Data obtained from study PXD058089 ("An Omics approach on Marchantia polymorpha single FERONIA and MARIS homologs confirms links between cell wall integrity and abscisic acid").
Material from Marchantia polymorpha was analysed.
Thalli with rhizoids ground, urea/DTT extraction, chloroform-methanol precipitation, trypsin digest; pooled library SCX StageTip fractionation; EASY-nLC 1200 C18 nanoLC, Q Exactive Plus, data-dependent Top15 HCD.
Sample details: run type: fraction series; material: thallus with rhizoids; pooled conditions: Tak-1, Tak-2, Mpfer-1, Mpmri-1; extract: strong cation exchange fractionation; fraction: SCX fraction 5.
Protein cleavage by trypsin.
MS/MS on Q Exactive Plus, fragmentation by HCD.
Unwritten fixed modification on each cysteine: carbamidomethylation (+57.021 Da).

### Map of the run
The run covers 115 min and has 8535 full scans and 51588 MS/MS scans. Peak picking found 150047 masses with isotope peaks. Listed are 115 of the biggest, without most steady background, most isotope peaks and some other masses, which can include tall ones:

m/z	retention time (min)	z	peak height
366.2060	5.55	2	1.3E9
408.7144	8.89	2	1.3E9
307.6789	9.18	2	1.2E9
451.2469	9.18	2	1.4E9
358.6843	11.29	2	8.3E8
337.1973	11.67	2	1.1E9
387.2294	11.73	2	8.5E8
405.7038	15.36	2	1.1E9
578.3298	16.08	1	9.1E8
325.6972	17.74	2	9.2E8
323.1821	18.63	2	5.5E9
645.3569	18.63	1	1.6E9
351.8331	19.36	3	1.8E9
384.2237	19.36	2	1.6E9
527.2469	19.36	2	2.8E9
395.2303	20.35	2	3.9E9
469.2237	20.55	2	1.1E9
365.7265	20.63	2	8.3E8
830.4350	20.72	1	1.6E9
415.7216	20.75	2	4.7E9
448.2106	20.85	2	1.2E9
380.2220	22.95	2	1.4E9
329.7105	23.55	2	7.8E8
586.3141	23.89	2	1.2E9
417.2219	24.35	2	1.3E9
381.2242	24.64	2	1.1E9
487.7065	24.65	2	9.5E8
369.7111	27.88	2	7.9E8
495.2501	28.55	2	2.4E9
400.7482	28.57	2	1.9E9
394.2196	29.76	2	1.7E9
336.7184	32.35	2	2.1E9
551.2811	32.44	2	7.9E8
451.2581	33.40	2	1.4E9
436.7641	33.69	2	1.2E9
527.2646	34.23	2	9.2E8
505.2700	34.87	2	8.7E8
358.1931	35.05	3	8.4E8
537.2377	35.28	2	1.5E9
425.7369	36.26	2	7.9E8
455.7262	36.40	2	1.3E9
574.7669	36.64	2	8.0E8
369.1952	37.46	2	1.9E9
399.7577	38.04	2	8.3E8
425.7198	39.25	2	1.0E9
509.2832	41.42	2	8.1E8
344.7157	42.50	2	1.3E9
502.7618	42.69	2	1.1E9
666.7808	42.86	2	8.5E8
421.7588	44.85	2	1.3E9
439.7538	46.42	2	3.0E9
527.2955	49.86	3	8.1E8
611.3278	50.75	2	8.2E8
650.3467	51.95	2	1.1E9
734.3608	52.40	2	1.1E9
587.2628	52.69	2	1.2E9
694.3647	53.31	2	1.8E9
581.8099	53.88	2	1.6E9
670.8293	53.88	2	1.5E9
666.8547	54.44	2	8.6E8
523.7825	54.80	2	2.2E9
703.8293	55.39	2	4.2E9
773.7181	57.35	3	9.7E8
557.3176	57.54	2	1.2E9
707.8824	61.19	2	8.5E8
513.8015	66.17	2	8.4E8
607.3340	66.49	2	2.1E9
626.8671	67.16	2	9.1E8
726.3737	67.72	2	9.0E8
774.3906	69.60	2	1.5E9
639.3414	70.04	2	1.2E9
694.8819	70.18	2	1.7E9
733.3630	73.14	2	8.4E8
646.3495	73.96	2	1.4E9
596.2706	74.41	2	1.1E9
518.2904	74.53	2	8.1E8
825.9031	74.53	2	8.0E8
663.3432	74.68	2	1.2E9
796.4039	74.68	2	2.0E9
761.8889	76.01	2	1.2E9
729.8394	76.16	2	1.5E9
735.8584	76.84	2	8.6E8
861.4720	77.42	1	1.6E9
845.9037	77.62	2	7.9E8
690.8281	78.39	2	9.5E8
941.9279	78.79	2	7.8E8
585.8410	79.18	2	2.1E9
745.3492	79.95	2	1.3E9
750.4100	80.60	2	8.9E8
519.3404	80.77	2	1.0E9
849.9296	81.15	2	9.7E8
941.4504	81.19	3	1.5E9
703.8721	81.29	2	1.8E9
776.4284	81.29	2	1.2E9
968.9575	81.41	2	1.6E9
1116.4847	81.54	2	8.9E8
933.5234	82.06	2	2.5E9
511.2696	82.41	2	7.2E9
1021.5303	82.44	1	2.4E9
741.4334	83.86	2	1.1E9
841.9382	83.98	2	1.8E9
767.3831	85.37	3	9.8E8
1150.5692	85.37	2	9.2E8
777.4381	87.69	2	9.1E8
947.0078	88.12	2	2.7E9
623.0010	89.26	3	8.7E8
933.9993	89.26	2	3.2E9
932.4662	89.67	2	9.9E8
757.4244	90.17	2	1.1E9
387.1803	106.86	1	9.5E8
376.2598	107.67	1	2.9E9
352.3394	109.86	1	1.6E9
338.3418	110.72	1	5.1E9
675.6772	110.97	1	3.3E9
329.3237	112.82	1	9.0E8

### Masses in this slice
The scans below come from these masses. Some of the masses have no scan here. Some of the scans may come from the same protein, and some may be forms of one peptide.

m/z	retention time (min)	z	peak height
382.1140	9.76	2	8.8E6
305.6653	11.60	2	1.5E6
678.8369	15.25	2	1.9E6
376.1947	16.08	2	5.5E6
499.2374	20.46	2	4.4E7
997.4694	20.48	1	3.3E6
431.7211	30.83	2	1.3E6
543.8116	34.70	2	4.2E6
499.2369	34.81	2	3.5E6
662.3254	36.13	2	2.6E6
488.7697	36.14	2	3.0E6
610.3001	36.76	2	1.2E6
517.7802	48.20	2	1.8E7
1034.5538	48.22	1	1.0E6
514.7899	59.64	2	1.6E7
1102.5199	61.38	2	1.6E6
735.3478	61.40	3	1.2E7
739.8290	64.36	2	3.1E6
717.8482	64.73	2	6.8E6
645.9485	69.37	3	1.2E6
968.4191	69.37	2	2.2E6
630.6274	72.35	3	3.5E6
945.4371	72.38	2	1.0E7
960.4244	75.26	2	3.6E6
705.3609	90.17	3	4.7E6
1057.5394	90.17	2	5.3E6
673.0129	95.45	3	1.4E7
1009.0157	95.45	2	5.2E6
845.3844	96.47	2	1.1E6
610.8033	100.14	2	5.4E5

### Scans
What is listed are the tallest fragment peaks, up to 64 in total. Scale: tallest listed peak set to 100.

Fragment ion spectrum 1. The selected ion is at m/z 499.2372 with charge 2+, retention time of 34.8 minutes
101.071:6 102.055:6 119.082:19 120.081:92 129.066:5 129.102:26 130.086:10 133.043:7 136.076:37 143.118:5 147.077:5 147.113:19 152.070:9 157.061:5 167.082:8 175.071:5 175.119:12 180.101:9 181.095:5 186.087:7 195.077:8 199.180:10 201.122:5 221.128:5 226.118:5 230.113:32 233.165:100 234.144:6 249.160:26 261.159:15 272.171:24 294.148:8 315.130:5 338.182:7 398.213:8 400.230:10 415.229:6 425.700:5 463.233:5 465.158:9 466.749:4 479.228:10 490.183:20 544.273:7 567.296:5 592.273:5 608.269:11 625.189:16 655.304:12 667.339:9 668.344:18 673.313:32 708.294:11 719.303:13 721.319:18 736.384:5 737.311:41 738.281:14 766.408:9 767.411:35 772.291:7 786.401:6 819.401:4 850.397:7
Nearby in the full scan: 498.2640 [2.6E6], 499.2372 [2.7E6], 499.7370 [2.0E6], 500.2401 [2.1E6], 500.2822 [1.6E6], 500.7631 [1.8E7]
Interpretation: FIEEGQM[Oxidation]K, probability 99%
Protein: 3-isopropylmalate dehydratase (AXG93_773s1140, A0A176WCB1)
Ion assignments:
| m/z | ion |
|---|---|
| 233.165 | a2 |
| 120.081 | imm F |
| 737.311 | y6 |
| 673.313 | y6-CH4SO |
| 129.102 | y1-H2O |
| 147.113 | y1 |
| 261.159 | b2 |
| 719.303 | y6-H2O |
| 608.269 | y5 |
| 130.086 | y1-NH3 |
| 479.228 | y4 |
| 294.148 | y2 |
| 850.397 | y7 |
| 544.273 | y5-CH4SO |
| 786.401 | y7-CH4SO |
| 102.055 | imm E |
| 415.229 | y4-CH4SO |
| 101.071 | imm Q |
| 315.130 | internal EGQ |
| 425.700 | y7(2+) |

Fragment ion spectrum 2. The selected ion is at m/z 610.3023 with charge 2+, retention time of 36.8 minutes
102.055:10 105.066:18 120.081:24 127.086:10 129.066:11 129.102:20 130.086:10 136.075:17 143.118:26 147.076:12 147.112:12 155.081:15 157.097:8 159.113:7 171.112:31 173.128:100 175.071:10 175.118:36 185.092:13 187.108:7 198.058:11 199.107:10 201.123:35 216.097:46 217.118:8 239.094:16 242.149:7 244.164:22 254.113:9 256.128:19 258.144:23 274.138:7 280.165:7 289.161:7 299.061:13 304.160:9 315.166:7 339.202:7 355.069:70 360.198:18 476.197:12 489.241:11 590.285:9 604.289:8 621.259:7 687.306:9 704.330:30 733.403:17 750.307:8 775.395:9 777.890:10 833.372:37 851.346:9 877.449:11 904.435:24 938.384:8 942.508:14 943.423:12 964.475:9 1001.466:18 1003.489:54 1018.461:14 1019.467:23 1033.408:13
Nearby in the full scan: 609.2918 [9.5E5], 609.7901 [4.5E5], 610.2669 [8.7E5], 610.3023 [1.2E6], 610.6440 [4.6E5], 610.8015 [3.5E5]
Interpretation: GPTSGSPYLANR, probability 85%
Protein: Fe2OG dioxygenase domain-containing protein (AXG93_2569s1000, A0A176VJQ3)
Ion assignments:
| m/z | ion |
|---|---|
| 175.118 | y1 |
| 256.128 | b3 |
| 360.198 | y3 |
| 733.403 | y6 |
| 136.075 | imm Y |
| 155.081 | b2 |
| 877.449 | y8 |
| 127.086 | a2 |
| 964.475 | y9 |
| 289.161 | y2 |

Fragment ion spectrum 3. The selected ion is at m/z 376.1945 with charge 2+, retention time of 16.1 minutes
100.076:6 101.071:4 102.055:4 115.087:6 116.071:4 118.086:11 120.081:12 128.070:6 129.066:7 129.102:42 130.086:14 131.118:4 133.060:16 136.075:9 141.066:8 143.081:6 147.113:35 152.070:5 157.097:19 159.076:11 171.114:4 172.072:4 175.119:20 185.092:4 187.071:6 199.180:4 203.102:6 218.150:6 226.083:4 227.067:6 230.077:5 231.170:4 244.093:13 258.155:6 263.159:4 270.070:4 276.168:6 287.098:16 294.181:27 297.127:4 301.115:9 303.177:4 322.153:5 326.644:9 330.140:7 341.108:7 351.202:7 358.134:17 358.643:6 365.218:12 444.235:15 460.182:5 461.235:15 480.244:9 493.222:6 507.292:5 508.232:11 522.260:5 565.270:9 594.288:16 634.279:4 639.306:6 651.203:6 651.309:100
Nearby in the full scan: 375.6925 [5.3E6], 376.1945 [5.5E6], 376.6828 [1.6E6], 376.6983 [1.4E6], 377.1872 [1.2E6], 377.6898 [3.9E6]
Interpretation: none found

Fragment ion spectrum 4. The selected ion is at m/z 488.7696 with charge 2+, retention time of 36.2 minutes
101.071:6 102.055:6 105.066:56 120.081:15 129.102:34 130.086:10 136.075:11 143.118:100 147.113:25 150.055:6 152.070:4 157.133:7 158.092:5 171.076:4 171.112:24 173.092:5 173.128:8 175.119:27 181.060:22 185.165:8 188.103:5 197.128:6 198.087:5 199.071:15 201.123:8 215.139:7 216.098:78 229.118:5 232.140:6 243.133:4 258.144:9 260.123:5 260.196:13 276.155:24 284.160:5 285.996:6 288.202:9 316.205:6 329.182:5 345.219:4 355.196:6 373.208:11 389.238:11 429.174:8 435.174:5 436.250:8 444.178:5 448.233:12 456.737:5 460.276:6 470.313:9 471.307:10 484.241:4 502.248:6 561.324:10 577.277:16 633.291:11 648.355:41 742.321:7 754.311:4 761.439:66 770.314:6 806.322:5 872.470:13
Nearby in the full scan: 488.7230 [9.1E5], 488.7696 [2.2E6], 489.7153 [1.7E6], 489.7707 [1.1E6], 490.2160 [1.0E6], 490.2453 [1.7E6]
Interpretation: SQLSTALEK, probability 99%
Protein: Kinesin motor domain-containing protein (AXG93_3789s1140, A0A176WFF7)
Ion assignments:
| m/z | ion |
|---|---|
| 216.098 | b2 |
| 761.439 | y7 |
| 648.355 | y6 |
| 129.102 | y1-H2O |
| 147.113 | y1 |
| 276.155 | y2 |
| 199.071 | b2-NH3 |
| 872.470 | y8-NH3 |
| 389.238 | y3 |
| 373.208 | internal LSTA |
| 130.086 | y1-NH3 |
| 561.324 | y5 |
| 258.144 | y2-H2O |
| 436.250 | y8-H2O(2+) |
| 460.276 | y4 |
| 102.055 | imm E |
| 101.071 | imm Q |
| 329.182 | b3 |
| 188.103 | a2 |
| 260.123 | internal STA |
| 198.087 | b2-H2O |

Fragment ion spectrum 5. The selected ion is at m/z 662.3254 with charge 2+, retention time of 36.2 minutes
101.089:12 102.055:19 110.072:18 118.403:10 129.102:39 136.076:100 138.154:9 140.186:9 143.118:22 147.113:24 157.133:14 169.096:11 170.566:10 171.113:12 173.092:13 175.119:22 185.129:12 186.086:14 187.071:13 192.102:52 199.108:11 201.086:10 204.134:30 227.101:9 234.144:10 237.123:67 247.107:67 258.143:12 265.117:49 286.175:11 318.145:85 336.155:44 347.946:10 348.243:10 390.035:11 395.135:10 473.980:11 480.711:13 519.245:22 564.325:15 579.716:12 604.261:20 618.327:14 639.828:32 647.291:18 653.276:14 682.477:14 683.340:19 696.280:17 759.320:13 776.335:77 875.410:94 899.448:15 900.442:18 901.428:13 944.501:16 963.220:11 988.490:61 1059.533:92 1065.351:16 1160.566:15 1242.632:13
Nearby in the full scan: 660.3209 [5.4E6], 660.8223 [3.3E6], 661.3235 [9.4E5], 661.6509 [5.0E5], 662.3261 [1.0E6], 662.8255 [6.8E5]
Interpretation: YTALVEQNEEK, probability 99%
Protein: Major facilitator superfamily (MFS) profile domain-containing protein (Mp_4g02230, A0AAF6B5G1)
Ion assignments:
| m/z | ion |
|---|---|
| 136.076 | imm Y |
| 875.410 | y7 |
| 1059.533 | y9 |
| 318.145 | b3-H2O |
| 776.335 | y6 |
| 237.123 | a2 |
| 247.107 | b2-H2O |
| 988.490 | y8 |
| 265.117 | b2 |
| 336.155 | b3 |
| 129.102 | y1-H2O |
| 147.113 | y1 |
| 519.245 | y4 |
| 102.055 | imm E |
| 647.291 | y5 |
| 1160.566 | y10 |
| 157.133 | internal AL-CO |
| 759.320 | y6-NH3 |
| 173.092 | internal TA |
| 901.428 | b8-H2O |
| 185.129 | internal AL |
| 258.143 | y2-H2O |
| 286.175 | internal TAL |

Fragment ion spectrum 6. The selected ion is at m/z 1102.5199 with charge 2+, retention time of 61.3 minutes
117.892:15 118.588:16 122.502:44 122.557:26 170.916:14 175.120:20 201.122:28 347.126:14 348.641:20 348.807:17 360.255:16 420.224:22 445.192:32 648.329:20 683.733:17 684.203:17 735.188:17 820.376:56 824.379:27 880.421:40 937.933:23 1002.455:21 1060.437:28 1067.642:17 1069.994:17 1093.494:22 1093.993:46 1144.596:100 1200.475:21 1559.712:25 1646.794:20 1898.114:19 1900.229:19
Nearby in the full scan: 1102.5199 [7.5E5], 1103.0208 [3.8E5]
Interpretation: SLEDLSGENDPVKGDEVTSGR, probability 99%
Protein: Major facilitator superfamily (MFS) profile domain-containing protein (Mp_4g02230, A0AAF6B5G1)
Ion assignments:
| m/z | ion |
|---|---|
| 1144.596 | y11 |
| 820.376 | y8 |
| 1093.993 | prec-NH3(2+) |
| 880.421 | y17(2+) |
| 445.192 | b4 |
| 201.122 | b2 |
| 1060.437 | b10 |
| 1559.712 | y15 |
| 937.933 | y18(2+) |
| 1093.494 | prec-H2O(2+) |
| 420.224 | y4 |
| 1002.455 | y19(2+) |
| 175.120 | y1 |
| 648.329 | y6 |

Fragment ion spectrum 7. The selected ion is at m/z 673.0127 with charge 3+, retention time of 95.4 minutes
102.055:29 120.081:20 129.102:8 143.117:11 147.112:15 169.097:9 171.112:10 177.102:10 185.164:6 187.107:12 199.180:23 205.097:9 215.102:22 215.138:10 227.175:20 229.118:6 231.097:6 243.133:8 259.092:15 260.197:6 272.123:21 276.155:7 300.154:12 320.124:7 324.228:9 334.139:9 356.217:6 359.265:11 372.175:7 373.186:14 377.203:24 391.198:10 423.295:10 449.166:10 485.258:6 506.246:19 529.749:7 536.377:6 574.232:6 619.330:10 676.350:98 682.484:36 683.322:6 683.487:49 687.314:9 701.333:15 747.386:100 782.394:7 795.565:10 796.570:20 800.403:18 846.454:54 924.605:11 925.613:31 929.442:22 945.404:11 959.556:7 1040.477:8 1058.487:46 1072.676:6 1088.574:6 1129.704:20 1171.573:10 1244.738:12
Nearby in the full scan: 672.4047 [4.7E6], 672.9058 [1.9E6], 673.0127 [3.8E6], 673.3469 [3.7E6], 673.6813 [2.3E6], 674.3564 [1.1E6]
Interpretation: LLEESEVEEIVAGIETEK, probability 99%
Protein: Proteasome subunit alpha type (AXG93_4542s1180, A0A176W0K4)
Ion assignments:
| m/z | ion |
|---|---|
| 747.386 | y7 |
| 676.350 | y6 |
| 846.454 | y8 |
| 1058.487 | b9 |
| 102.055 | imm E |
| 377.203 | y3 |
| 199.180 | a2 |
| 929.442 | b8 |
| 227.175 | b2 |
| 506.246 | y4 |
| 800.403 | b7 |
| 259.092 | internal EE |
| 701.333 | b6 |
| 147.112 | y1 |
| 300.154 | internal GIE |
| 143.117 | internal VA-CO |
| 619.330 | y5 |
| 1171.573 | b10 |
| 215.138 | internal LE-CO |
| 171.112 | internal VA |
| 1040.477 | b9-H2O |
| 243.133 | internal LE |
| 129.102 | y1-H2O |
| 276.155 | y2 |
| 782.394 | b7-H2O |
| 372.175 | internal LEE |
| 356.217 | b3 |
| 485.258 | b4 |
| 683.322 | b6-H2O |
| 1088.574 | y10 |
| 231.097 | internal ET |
| 229.118 | internal EV |
Probably mixed in: VDGFEIPLIVIK (2+, m/z 671.90): b2 215.102, y2 260.197, b3 272.123, y3 359.265, y6 682.484, y7 795.565, y8 924.605

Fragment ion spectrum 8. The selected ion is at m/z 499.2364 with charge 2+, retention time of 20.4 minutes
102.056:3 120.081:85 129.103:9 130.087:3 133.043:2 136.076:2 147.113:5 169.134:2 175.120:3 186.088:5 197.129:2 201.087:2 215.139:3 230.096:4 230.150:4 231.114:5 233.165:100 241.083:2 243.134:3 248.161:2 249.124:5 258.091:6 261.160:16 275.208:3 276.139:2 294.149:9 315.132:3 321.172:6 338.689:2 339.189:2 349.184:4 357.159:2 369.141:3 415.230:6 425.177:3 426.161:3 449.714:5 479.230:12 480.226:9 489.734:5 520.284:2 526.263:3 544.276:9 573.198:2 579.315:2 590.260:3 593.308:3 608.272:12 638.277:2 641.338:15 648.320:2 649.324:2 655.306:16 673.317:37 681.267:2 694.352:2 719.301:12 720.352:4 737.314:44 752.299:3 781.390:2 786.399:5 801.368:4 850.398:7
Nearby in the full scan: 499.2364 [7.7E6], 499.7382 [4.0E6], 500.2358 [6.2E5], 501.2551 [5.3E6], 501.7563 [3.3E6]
Same precursor as scan 1, but 14 min earlier. The peaks in common include that scan's b2, y1, y2, y4, y5, y6 and y7.
Interpretation: FIEEGQM[Oxidation]K, probability 99%
Protein: 3-isopropylmalate dehydratase (AXG93_773s1140, A0A176WCB1)
Ion assignments:
| m/z | ion |
|---|---|
| 233.165 | a2 |
| 120.081 | imm F |
| 737.314 | y6 |
| 673.317 | y6-CH4SO |
| 261.160 | b2 |
| 479.230 | y4 |
| 608.272 | y5 |
| 719.301 | y6-H2O |
| 544.276 | y5-CH4SO |
| 294.149 | y2 |
| 129.103 | y1-H2O |
| 850.398 | y7 |
| 415.230 | y4-CH4SO |
| 186.088 | internal GQ |
| 147.113 | y1 |
| 786.399 | y7-CH4SO |
| 230.150 | y2-CH4SO |
| 102.056 | imm E |
| 590.260 | y5-H2O |
| 243.134 | internal IE |
| 215.139 | internal IE-CO |
| 315.132 | internal EGQ |
| 130.087 | y1-NH3 |
| 276.139 | y2-H2O |

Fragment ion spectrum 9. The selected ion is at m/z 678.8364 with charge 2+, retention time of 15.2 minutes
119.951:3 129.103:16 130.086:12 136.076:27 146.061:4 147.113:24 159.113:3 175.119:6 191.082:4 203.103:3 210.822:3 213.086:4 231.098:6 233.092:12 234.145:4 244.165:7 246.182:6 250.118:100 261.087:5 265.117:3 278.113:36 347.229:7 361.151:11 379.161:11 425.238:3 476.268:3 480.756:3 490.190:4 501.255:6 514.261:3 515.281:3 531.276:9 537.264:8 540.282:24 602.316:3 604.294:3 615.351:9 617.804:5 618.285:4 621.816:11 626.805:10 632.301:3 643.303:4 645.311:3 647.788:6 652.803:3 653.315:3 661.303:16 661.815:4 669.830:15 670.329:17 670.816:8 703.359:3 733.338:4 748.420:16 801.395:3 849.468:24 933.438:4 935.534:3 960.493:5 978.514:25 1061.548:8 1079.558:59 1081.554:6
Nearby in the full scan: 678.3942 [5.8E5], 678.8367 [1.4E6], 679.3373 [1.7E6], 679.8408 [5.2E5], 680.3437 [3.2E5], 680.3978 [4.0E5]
Interpretation: NYTETSGKETVK, probability 99%
Protein: Proteasome subunit alpha type (AXG93_4542s1180, A0A176W0K4)
Ion assignments:
| m/z | ion |
|---|---|
| 250.118 | a2 |
| 1079.558 | y10 |
| 278.113 | b2 |
| 136.076 | imm Y |
| 978.514 | y9 |
| 849.468 | y8 |
| 147.113 | y1 |
| 540.282 | y10(2+) |
| 670.329 | prec-NH3(2+) |
| 748.420 | y7 |
| 129.103 | y1-H2O |
| 669.830 | prec-H2O(2+) |
| 130.086 | y1-NH3 |
| 361.151 | b3-H2O |
| 379.161 | b3 |
| 621.816 | y11(2+) |
| 531.276 | y10-H2O(2+) |
| 1061.548 | y10-H2O |
| 347.229 | y3 |
| 246.182 | y2 |
| 231.098 | internal TE |
| 960.493 | y9-H2O |
| 261.087 | b2-NH3 |
| 213.086 | internal TE-H2O |
| 490.190 | b4-H2O |
| 425.238 | y8(2+) |
| 476.268 | y4 |
| 203.103 | internal TE-CO |
| 265.117 | internal YT |
| 480.756 | y9-H2O(2+) |

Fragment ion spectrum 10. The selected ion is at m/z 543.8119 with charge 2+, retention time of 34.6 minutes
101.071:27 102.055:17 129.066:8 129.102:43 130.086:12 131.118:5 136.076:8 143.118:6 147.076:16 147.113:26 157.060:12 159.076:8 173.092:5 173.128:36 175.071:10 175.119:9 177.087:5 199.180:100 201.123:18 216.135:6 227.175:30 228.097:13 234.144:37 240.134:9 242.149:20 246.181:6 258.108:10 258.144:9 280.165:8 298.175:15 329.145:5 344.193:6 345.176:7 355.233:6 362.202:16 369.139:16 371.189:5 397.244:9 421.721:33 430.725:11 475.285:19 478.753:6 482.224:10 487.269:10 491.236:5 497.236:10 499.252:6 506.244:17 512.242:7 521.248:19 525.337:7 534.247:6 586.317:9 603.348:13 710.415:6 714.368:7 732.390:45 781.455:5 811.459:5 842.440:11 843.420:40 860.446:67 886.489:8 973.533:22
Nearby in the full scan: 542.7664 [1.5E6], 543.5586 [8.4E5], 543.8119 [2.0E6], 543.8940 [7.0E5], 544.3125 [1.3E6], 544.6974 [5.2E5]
Interpretation: ILQEQLQSK, probability 99%
Protein: Kinesin motor domain-containing protein (AXG93_3789s1140, A0A176WFF7)
Ion assignments:
| m/z | ion |
|---|---|
| 199.180 | a2 |
| 860.446 | y7 |
| 732.390 | y6 |
| 129.102 | y1-H2O |
| 843.420 | y7-NH3 |
| 234.144 | y2 |
| 421.721 | y7-H2O(2+) |
| 227.175 | b2 |
| 101.071 | imm Q |
| 147.113 | y1 |
| 973.533 | y8 |
| 242.149 | internal LQ |
| 475.285 | y4 |
| 102.055 | imm E |
| 362.202 | y3 |
| 603.348 | y5 |
| 130.086 | y1-NH3 |
| 842.440 | y7-H2O |
| 430.725 | y7(2+) |
| 487.269 | y8(2+) |
| 258.108 | internal QE |
| 586.317 | y5-NH3 |
| 345.176 | y3-NH3 |
| 216.135 | y2-H2O |
| 355.233 | b3 |
| 499.252 | internal LQEQ |
| 478.753 | y8-NH3(2+) |
| 344.193 | y3-H2O |
| 371.189 | internal LQE |

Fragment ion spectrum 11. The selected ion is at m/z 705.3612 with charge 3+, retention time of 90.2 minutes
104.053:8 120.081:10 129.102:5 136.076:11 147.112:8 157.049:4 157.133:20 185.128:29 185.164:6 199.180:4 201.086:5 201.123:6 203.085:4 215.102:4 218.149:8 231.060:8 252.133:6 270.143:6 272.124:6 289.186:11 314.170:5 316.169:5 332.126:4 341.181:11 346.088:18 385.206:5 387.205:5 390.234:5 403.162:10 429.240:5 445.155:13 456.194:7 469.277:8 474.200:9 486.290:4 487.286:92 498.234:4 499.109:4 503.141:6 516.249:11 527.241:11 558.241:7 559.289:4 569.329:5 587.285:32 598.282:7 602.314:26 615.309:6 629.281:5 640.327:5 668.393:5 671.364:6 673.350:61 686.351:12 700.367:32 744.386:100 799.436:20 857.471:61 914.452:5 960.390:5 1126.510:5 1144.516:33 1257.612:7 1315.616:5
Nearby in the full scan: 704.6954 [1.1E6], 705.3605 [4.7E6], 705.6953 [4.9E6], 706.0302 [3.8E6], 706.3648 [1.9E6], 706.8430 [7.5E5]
Interpretation: IAMAEALVDDDILAADPTAAK, probability 99%
Protein: Aromatic amino acid beta-eliminating lyase/threonine aldolase domain-containing protein (AXG93_2145s1740, A0A176W0A1)
Ion assignments:
| m/z | ion |
|---|---|
| 744.386 | y8 |
| 487.286 | y5 |
| 673.350 | y7 |
| 857.471 | y9 |
| 1144.516 | b11 |
| 700.367 | b7 |
| 587.285 | b6 |
| 185.128 | b2 |
| 602.314 | y6 |
| 799.436 | b8 |
| 157.133 | a2 |
| 346.088 | internal DDD |
| 445.155 | internal VDDD |
| 516.249 | b5 |
| 289.186 | y3 |
| 341.181 | internal PTAA |
| 403.162 | internal AMAE |
| 231.060 | internal DD |
| 104.053 | imm M |
| 147.112 | y1 |
| 218.149 | y2 |
| 469.277 | y5-H2O |
| 272.124 | internal AEA |
| 270.143 | internal PTA |
| 201.123 | y2-NH3 |
| 252.133 | internal PTA-H2O |
| 385.206 | internal AEAL |
| 201.086 | internal AE |
| 429.240 | y9(2+) |
| 129.102 | y1-H2O |
| 390.234 | y4 |
| 316.169 | b3 |
| 387.205 | b4 |
| 314.170 | internal EAL |
| 1126.510 | b11-H2O |
| 203.085 | internal AM |
| 559.289 | a6 |
| 332.126 | internal MAE |
| 498.234 | b5-H2O |
| 215.102 | internal VD |

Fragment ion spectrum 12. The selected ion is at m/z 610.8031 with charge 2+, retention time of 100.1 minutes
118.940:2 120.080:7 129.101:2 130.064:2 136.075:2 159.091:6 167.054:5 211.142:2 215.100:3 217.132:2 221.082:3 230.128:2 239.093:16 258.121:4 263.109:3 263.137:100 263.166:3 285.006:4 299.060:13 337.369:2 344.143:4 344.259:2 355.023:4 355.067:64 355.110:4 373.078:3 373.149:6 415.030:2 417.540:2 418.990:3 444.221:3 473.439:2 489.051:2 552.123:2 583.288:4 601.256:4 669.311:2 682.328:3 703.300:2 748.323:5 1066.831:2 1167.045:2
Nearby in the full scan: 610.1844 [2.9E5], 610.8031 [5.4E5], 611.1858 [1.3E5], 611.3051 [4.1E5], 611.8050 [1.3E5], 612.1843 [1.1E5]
Interpretation: unassigned

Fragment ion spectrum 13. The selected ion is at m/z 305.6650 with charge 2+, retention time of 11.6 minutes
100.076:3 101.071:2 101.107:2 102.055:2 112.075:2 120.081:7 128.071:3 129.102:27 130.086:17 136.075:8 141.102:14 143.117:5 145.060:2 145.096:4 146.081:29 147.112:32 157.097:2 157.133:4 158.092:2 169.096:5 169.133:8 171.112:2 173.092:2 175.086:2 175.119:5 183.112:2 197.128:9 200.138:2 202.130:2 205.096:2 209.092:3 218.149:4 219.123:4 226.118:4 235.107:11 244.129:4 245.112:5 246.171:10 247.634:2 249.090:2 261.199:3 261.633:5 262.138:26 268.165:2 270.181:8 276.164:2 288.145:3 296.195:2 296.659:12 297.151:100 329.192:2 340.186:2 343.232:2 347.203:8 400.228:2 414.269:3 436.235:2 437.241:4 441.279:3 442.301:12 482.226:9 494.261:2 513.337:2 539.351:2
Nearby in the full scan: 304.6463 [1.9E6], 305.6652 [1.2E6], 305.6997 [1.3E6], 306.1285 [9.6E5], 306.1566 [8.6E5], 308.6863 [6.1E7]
Interpretation: unassigned

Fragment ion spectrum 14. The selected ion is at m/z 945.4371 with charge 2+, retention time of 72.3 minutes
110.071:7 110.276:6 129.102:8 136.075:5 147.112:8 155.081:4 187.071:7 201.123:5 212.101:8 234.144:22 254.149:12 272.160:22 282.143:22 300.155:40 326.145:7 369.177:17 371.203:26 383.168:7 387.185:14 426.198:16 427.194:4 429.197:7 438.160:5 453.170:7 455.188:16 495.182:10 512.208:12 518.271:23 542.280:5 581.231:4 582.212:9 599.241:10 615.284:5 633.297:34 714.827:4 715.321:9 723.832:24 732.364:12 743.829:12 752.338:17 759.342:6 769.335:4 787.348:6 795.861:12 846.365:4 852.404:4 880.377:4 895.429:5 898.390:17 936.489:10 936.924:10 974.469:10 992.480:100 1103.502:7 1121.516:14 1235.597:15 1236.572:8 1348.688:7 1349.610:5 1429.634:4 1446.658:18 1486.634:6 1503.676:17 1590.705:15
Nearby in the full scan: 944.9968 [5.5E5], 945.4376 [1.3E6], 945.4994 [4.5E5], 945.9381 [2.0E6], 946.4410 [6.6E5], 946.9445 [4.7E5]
Interpretation: [Acetyl]-GSLSGPNNEPYVDFHSK, probability 99%
Protein: DOG1 domain-containing protein (AXG93_4129s1010, A0A176VE34)
Ion assignments:
| m/z | ion |
|---|---|
| 992.480 | y8 |
| 300.155 | b3 |
| 633.297 | y5 |
| 371.203 | y3 |
| 723.832 | y12(2+) |
| 518.271 | y4 |
| 282.143 | b3-H2O |
| 234.144 | y2 |
| 272.160 | a3 |
| 1446.658 | y12 |
| 752.338 | y13(2+) |
| 898.390 | b9 |
| 369.177 | b4-H2O |
| 1503.676 | y13 |
| 426.198 | b5-H2O |
| 455.188 | internal PNNE |
| 1590.705 | y14 |
| 387.185 | b4 |
| 1121.516 | y9 |
| 732.364 | y6 |
| 795.861 | y14(2+) |
| 743.829 | y13-NH3(2+) |
| 936.924 | prec-NH3(2+) |
| 974.469 | y8-H2O |
| 715.321 | y12-NH3(2+) |
| 212.101 | internal PN |
| 147.112 | y1 |
| 129.102 | y1-H2O |
| 110.071 | imm H |
| 326.145 | internal PNN |
| 383.168 | internal GPNN |
| 187.071 | b2 |
| 1103.502 | y9-H2O |
| 787.348 | y14-NH3(2+) |
| 759.342 | internal PYVDFH |
| 136.075 | imm Y |
| 1349.610 | y11 |
| 201.123 | internal SL |
| 895.429 | y7 |
| 615.284 | y5-H2O |
| 880.377 | b9-H2O |
| 714.827 | y12-H2O(2+) |
| 1429.634 | y12-NH3 |
| 155.081 | internal GP |
| 852.404 | y15(2+) |

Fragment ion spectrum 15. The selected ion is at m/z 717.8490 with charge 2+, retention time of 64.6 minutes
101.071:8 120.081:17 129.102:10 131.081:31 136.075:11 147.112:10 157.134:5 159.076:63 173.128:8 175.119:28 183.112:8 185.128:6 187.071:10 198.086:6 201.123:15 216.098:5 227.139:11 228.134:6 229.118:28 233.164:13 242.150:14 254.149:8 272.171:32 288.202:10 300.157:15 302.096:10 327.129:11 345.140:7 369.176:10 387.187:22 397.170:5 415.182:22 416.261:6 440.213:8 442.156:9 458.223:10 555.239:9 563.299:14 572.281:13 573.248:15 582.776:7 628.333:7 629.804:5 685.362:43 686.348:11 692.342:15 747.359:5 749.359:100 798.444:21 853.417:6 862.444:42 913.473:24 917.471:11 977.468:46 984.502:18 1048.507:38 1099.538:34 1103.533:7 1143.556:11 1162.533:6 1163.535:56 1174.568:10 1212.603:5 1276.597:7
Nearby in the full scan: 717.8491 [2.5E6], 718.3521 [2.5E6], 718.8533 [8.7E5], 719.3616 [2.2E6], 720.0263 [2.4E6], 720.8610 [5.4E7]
Interpretation: SALDADLGEM[Oxidation]QLR, probability 99%
Protein: DOG1 domain-containing protein (AXG93_4129s1010, A0A176VE34)
Ion assignments:
| m/z | ion |
|---|---|
| 749.359 | y6 |
| 159.076 | b2 |
| 1163.535 | y10 |
| 977.468 | y8 |
| 685.362 | y6-CH4SO |
| 862.444 | y7 |
| 1048.507 | y9 |
| 1099.538 | y10-CH4SO |
| 131.081 | a2 |
| 175.119 | y1 |
| 229.118 | internal LD |
| 913.473 | y8-CH4SO |
| 387.187 | b4 |
| 415.182 | internal LDAD |
| 798.444 | y7-CH4SO |
| 984.502 | y9-CH4SO |
| 201.123 | internal LD-CO |
| 573.248 | b6 |
| 300.157 | internal ALD |
| 692.342 | y5 |
| 242.150 | internal QL |
| 563.299 | y4 |
| 302.096 | internal DAD |
| 458.223 | b5 |
| 288.202 | y2 |
| 369.176 | b4-H2O |
| 187.071 | internal DA |
| 555.239 | b6-H2O |
| 101.071 | imm Q |
| 440.213 | b5-H2O |
| 254.149 | b3-H2O |
| 185.128 | internal AL |
| 416.261 | y3 |
| 157.134 | internal AL-CO |
| 629.804 | y11-H2O(2+) |

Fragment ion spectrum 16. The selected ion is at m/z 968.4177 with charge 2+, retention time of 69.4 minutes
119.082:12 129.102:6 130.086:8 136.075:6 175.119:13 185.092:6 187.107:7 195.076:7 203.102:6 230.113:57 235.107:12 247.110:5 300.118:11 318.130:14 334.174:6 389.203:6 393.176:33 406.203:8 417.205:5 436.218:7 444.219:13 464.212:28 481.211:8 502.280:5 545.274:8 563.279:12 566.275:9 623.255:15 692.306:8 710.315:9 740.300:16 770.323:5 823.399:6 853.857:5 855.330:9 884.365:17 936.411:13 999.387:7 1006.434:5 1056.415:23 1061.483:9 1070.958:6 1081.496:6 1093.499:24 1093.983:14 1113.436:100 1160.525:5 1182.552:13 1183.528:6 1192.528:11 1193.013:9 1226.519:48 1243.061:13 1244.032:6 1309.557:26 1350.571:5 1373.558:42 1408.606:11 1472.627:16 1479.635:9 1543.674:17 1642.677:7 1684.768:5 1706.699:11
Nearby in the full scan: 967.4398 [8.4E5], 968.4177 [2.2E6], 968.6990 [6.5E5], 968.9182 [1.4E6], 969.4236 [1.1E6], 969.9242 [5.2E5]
Interpretation: TQYAVM[Oxidation]IGGDNFGCGSSR, probability 99%
Protein: 3-isopropylmalate dehydratase (AXG93_773s1140, A0A176WCB1)
Ion assignments:
| m/z | ion |
|---|---|
| 1113.436 | y11 |
| 230.113 | b2 |
| 1226.519 | y12 |
| 1373.558 | y13 |
| 393.176 | b3 |
| 464.212 | b4 |
| 1309.557 | y13-CH4SO |
| 1056.415 | y10 |
| 884.365 | y8 |
| 1472.627 | y14 |
| 623.255 | y6 |
| 175.119 | y1 |
| 235.107 | internal YA |
| 563.279 | b5 |
| 710.315 | b6 |
| 692.306 | b6-H2O |
| 406.203 | y4 |
| 545.274 | b5-H2O |
| 481.211 | internal YAVM[Oxidation] |
| 999.387 | y9 |
| 436.218 | a4 |
| 823.399 | b7 |
| 136.075 | imm Y |
| 334.174 | internal YAV |
| 853.857 | y16(2+) |
| 770.323 | y7 |
| 247.110 | internal VM[Oxidation] |

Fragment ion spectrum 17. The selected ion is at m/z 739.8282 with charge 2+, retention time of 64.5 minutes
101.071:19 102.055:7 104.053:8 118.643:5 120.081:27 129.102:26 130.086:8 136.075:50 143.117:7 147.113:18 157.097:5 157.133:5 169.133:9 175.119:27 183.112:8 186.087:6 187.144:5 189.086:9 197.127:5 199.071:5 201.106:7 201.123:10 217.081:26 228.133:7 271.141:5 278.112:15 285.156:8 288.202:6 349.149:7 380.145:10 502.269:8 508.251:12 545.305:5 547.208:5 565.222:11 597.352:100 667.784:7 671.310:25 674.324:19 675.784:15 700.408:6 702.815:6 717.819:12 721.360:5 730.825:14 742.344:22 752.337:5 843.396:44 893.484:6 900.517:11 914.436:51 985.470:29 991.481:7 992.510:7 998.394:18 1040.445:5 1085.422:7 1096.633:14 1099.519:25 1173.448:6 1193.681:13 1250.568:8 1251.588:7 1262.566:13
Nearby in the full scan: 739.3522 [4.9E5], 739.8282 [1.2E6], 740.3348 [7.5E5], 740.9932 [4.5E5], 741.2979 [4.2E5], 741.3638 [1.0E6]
Interpretation: SEYNAATAYAFDR, probability 99%
Protein: Kinesin motor domain-containing protein (AXG93_3789s1140, A0A176WFF7)
Ion assignments:
| m/z | ion |
|---|---|
| 914.436 | y8 |
| 136.075 | imm Y |
| 843.396 | y7 |
| 985.470 | y9 |
| 175.119 | y1 |
| 120.081 | imm F |
| 217.081 | b2 |
| 1099.519 | y10 |
| 671.310 | y5 |
| 742.344 | y6 |
| 278.112 | internal YN |
| 730.825 | prec-H2O(2+) |
| 1262.566 | y11 |
| 508.251 | y4 |
| 565.222 | b5 |
| 380.145 | b3 |
| 189.086 | a2 |
| 349.149 | internal YNA |
| 102.055 | imm E |
| 186.087 | internal NA |
| 199.071 | b2-H2O |
| 547.208 | b5-H2O |

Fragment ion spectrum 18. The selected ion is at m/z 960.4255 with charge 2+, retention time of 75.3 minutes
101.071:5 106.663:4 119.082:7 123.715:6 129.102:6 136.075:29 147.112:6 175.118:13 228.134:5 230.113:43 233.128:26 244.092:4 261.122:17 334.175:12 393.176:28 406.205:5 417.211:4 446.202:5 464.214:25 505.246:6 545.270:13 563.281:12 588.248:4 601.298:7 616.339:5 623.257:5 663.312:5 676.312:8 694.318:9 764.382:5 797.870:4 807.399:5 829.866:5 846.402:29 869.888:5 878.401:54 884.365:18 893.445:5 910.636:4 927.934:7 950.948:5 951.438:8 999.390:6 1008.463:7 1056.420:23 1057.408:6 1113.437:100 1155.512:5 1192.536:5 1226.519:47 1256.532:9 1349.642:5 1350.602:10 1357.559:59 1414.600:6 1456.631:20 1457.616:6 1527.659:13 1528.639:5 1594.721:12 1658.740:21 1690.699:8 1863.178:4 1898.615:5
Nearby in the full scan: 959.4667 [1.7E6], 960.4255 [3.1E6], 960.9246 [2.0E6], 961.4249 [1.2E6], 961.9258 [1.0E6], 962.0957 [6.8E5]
Against scan 16, the neutral mass is about 15.98 Da lighter. Shared peaks include scan 16's y1, y4, y6, y8, y9, y10, y11 and y12. Shifted by that mass: scan 16's b6 to 694.318, b7 to 807.399, y13 to 1357.559, y14 to 1456.631.
Interpretation: TQYAVMIGGDNFGCGSSR, probability 99%
Protein: 3-isopropylmalate dehydratase (AXG93_773s1140, A0A176WCB1)
Ion assignments:
| m/z | ion |
|---|---|
| 1113.437 | y11 |
| 1357.559 | y13 |
| 1226.519 | y12 |
| 230.113 | b2 |
| 846.402 | b8-H2O |
| 136.075 | imm Y |
| 393.176 | b3 |
| 464.214 | b4 |
| 1056.420 | y10 |
| 1456.631 | y14 |
| 884.365 | y8 |
| 175.118 | y1 |
| 1527.659 | y15 |
| 545.270 | b5-H2O |
| 563.281 | b5 |
| 334.175 | internal YAV |
| 694.318 | b6 |
| 676.312 | b6-H2O |
| 1690.699 | y16 |
| 999.390 | y9 |
| 101.071 | imm Q |
| 623.257 | y6 |
| 228.134 | internal IGG |
| 446.202 | b4-H2O |
| 406.205 | y4 |
| 807.399 | b7 |

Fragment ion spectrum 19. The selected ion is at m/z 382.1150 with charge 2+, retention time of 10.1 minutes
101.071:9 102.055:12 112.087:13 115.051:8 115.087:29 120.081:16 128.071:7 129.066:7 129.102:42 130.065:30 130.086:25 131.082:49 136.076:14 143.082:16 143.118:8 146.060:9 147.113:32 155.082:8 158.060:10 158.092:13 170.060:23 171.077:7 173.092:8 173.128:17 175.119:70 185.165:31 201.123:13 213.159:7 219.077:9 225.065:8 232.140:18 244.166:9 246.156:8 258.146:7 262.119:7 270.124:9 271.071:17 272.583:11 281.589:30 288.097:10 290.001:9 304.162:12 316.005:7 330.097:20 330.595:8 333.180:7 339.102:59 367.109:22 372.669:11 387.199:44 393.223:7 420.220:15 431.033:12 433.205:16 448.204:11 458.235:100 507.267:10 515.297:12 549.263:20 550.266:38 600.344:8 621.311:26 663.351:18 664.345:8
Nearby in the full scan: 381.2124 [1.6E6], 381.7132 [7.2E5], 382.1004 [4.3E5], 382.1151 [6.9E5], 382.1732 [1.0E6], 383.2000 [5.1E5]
Interpretation: no confident match

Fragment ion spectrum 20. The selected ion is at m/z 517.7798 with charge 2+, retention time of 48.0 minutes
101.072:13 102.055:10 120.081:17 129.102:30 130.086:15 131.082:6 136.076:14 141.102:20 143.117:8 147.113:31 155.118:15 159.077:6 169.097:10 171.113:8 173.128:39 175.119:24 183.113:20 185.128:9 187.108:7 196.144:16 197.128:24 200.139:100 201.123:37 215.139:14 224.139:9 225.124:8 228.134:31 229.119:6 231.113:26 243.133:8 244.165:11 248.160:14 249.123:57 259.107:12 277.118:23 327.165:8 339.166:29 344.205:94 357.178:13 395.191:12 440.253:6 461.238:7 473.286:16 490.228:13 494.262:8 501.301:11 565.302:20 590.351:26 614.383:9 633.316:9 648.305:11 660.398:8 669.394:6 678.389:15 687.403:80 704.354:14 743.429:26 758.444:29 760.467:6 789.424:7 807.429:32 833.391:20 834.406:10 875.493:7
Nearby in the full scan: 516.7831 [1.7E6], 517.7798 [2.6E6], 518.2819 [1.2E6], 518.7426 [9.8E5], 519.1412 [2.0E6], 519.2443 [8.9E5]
Interpretation: NIEIAVM[Oxidation]TK, probability 98%
Protein: Proteasome subunit alpha type (AXG93_4542s1180, A0A176W0K4)
Ion assignments:
| m/z | ion |
|---|---|
| 200.139 | a2 |
| 807.429 | y7 |
| 228.134 | b2 |
| 147.113 | y1 |
| 129.102 | y1-H2O |
| 339.166 | b3-H2O |
| 743.429 | y7-CH4SO |
| 565.302 | y5 |
| 678.389 | y6 |
| 130.086 | y1-NH3 |
| 248.160 | y2 |
| 357.178 | b3 |
| 395.191 | y3 |
| 501.301 | y5-CH4SO |
| 102.055 | imm E |
| 614.383 | y6-CH4SO |
| 494.262 | y4 |
| 789.424 | y7-H2O |

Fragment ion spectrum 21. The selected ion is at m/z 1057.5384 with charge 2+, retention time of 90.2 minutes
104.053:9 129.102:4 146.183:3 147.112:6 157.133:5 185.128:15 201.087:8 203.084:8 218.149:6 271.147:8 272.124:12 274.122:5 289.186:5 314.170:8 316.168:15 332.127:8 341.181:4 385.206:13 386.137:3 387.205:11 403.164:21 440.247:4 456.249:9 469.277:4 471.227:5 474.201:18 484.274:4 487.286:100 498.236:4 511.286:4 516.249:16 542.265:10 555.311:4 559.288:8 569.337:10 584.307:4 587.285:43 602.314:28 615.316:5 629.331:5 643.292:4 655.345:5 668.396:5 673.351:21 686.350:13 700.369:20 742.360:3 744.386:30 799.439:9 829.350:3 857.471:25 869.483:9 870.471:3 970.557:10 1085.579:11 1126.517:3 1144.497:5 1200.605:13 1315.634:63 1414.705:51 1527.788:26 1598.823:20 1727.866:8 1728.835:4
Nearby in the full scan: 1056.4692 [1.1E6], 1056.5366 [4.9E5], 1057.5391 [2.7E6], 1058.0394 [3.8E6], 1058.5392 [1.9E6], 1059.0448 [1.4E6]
Same neutral mass as scan 11, at another charge and at about the same time. The peaks in common include scan 11's y1, y2, y3, y5, y6, y7, y8 and y9.
Interpretation: IAMAEALVDDDILAADPTAAK, probability 99%
Protein: Aromatic amino acid beta-eliminating lyase/threonine aldolase domain-containing protein (AXG93_2145s1740, A0A176W0A1)
Ion assignments:
| m/z | ion |
|---|---|
| 487.286 | y5 |
| 1315.634 | y13 |
| 1414.705 | y14 |
| 587.285 | b6 |
| 744.386 | y8 |
| 602.314 | y6 |
| 1527.788 | y15 |
| 857.471 | y9 |
| 403.164 | internal AMAE |
| 673.351 | y7 |
| 1598.823 | y16 |
| 700.369 | b7 |
| 516.249 | b5 |
| 185.128 | b2 |
| 316.168 | b3 |
| 1200.605 | y12 |
| 385.206 | internal AEAL |
| 272.124 | internal AEA |
| 1085.579 | y11 |
| 387.205 | b4 |
| 970.557 | y10 |
| 104.053 | imm M |
| 799.439 | b8 |
| 559.288 | a6 |
| 314.170 | internal EAL |
| 1727.866 | y17 |
| 332.127 | internal MAE |
| 203.084 | internal AM |
| 201.087 | internal AE |
| 218.149 | y2 |
| 147.112 | y1 |
| 655.345 | y7-H2O |
| 274.122 | internal AMA |
| 289.186 | y3 |
| 157.133 | a2 |
| 498.236 | b5-H2O |
| 129.102 | y1-H2O |
| 469.277 | y5-H2O |
| 341.181 | internal PTAA |
| 584.307 | y6-H2O |
| 1126.517 | b11-H2O |

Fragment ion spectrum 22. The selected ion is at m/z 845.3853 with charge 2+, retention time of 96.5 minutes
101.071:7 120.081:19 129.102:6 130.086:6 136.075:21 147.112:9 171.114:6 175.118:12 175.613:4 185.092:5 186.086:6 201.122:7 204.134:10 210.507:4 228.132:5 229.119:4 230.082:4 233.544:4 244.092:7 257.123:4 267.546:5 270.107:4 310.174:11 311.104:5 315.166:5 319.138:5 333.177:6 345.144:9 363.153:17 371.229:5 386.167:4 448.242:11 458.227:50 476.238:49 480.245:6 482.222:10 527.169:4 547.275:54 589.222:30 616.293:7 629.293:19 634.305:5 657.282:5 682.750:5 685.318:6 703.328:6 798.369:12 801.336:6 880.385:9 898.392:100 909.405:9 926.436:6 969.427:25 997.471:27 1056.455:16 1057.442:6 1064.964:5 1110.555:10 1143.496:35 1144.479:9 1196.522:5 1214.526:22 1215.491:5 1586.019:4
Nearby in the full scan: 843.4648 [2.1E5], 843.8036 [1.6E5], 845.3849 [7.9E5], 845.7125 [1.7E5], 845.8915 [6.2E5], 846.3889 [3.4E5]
Interpretation: unknown

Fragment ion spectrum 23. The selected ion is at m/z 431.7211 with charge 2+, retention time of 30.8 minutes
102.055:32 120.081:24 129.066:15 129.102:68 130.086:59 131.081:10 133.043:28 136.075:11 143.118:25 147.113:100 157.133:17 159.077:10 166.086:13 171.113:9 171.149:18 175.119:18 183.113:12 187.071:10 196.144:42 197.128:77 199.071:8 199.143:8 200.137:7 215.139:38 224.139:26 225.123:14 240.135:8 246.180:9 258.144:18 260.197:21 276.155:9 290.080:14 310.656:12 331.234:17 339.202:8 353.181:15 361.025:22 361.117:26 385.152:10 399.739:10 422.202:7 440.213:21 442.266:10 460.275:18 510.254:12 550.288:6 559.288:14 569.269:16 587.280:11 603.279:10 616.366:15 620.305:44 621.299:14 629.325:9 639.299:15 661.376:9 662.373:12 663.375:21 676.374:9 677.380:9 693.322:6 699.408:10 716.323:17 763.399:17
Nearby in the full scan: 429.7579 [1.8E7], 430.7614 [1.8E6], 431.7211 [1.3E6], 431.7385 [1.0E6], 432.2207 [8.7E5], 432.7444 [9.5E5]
Interpretation: EICEALK, probability 90%
Protein: Aromatic amino acid beta-eliminating lyase/threonine aldolase domain-containing protein (AXG93_2145s1740, A0A176W0A1)
Ion assignments:
| m/z | ion |
|---|---|
| 147.113 | y1 |
| 129.102 | y1-H2O |
| 130.086 | y1-NH3 |
| 620.305 | y5 |
| 215.139 | a2 |
| 102.055 | a1 |
| 133.043 | imm C(cam) |
| 361.117 | internal CEA |
| 260.197 | y2 |
| 460.275 | y4 |
| 331.234 | y3 |
| 716.323 | b6 |
| 225.123 | b2-H2O |
| 310.656 | y5(2+) |
| 603.279 | y5-NH3 |
| 385.152 | b3-H2O |
| 442.266 | y4-H2O |

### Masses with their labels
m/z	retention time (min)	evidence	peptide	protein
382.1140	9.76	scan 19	unlabelled	-
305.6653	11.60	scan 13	unlabelled	-
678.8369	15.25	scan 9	NYTETSGKETVK	Proteasome subunit alpha type (A0A176W0K4)
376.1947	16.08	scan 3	unlabelled	-
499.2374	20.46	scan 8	FIEEGQM[Oxidation]K	3-isopropylmalate dehydratase (A0A176WCB1)
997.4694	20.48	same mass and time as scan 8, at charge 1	FIEEGQM[Oxidation]K	3-isopropylmalate dehydratase (A0A176WCB1)
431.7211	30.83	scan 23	EICEALK	Aromatic amino acid beta-eliminating lyase/threonine aldolase domain-containing protein (A0A176W0A1)
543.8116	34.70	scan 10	ILQEQLQSK	Kinesin motor domain-containing protein (A0A176WFF7)
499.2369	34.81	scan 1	FIEEGQM[Oxidation]K	3-isopropylmalate dehydratase (A0A176WCB1)
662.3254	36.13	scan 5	YTALVEQNEEK	Major facilitator superfamily (MFS) profile domain-containing protein (A0AAF6B5G1)
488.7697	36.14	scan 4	SQLSTALEK	Kinesin motor domain-containing protein (A0A176WFF7)
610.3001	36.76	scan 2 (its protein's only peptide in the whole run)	GPTSGSPYLANR	Fe2OG dioxygenase domain-containing protein (A0A176VJQ3) (rests on one peptide)
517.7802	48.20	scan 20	NIEIAVM[Oxidation]TK	Proteasome subunit alpha type (A0A176W0K4)
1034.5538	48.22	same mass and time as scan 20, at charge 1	NIEIAVM[Oxidation]TK	Proteasome subunit alpha type (A0A176W0K4)
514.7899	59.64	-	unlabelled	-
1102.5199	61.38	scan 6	SLEDLSGENDPVKGDEVTSGR	Major facilitator superfamily (MFS) profile domain-containing protein (A0AAF6B5G1)
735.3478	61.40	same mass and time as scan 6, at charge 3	SLEDLSGENDPVKGDEVTSGR	Major facilitator superfamily (MFS) profile domain-containing protein (A0AAF6B5G1)
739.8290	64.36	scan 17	SEYNAATAYAFDR	Kinesin motor domain-containing protein (A0A176WFF7)
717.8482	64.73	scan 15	SALDADLGEM[Oxidation]QLR	DOG1 domain-containing protein (A0A176VE34)
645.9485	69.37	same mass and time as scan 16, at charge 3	TQYAVM[Oxidation]IGGDNFGCGSSR	3-isopropylmalate dehydratase (A0A176WCB1)
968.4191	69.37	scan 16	TQYAVM[Oxidation]IGGDNFGCGSSR	3-isopropylmalate dehydratase (A0A176WCB1)
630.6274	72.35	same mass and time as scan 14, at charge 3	[Acetyl]-GSLSGPNNEPYVDFHSK	DOG1 domain-containing protein (A0A176VE34)
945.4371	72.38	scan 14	[Acetyl]-GSLSGPNNEPYVDFHSK	DOG1 domain-containing protein (A0A176VE34)
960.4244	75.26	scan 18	TQYAVMIGGDNFGCGSSR	3-isopropylmalate dehydratase (A0A176WCB1)
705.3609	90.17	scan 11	IAMAEALVDDDILAADPTAAK	Aromatic amino acid beta-eliminating lyase/threonine aldolase domain-containing protein (A0A176W0A1)
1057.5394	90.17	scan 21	IAMAEALVDDDILAADPTAAK	Aromatic amino acid beta-eliminating lyase/threonine aldolase domain-containing protein (A0A176W0A1)
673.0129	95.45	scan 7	LLEESEVEEIVAGIETEK	Proteasome subunit alpha type (A0A176W0K4)
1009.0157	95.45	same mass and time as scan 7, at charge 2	LLEESEVEEIVAGIETEK	Proteasome subunit alpha type (A0A176W0K4)
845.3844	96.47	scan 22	unlabelled	-
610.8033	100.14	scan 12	unlabelled	-

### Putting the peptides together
- Scans 1, 8, 16 and 18: 2 peptides of 3-isopropylmalate dehydratase (AXG93_773s1140, A0A176WCB1). These scans cover residues 139-164 of its 265 residues.
- Scans 4, 10 and 17: 3 peptides of Kinesin motor domain-containing protein (AXG93_3789s1140, A0A176WFF7). These scans cover residues 198-210, 820-828 and 844-852 of its 1335 residues.
- Scans 5 and 6: 2 peptides of Major facilitator superfamily (MFS) profile domain-containing protein (Mp_4g02230, A0AAF6B5G1). These scans cover residues 239-249 and 511-531 of its 554 residues.
- Scans 7, 9 and 20: 3 peptides of Proteasome subunit alpha type (AXG93_4542s1180, A0A176W0K4). These scans cover residues 188-199, 215-223 and 229-246 of its 259 residues.
- Scans 11, 21 and 23: 2 peptides of Aromatic amino acid beta-eliminating lyase/threonine aldolase domain-containing protein (AXG93_2145s1740, A0A176W0A1). These scans cover residues 70-90 and 351-357 of its 410 residues.
- Scans 14 and 15: 2 peptides of DOG1 domain-containing protein (AXG93_4129s1010, A0A176VE34). These scans cover residues 2-18 and 32-44 of its 309 residues.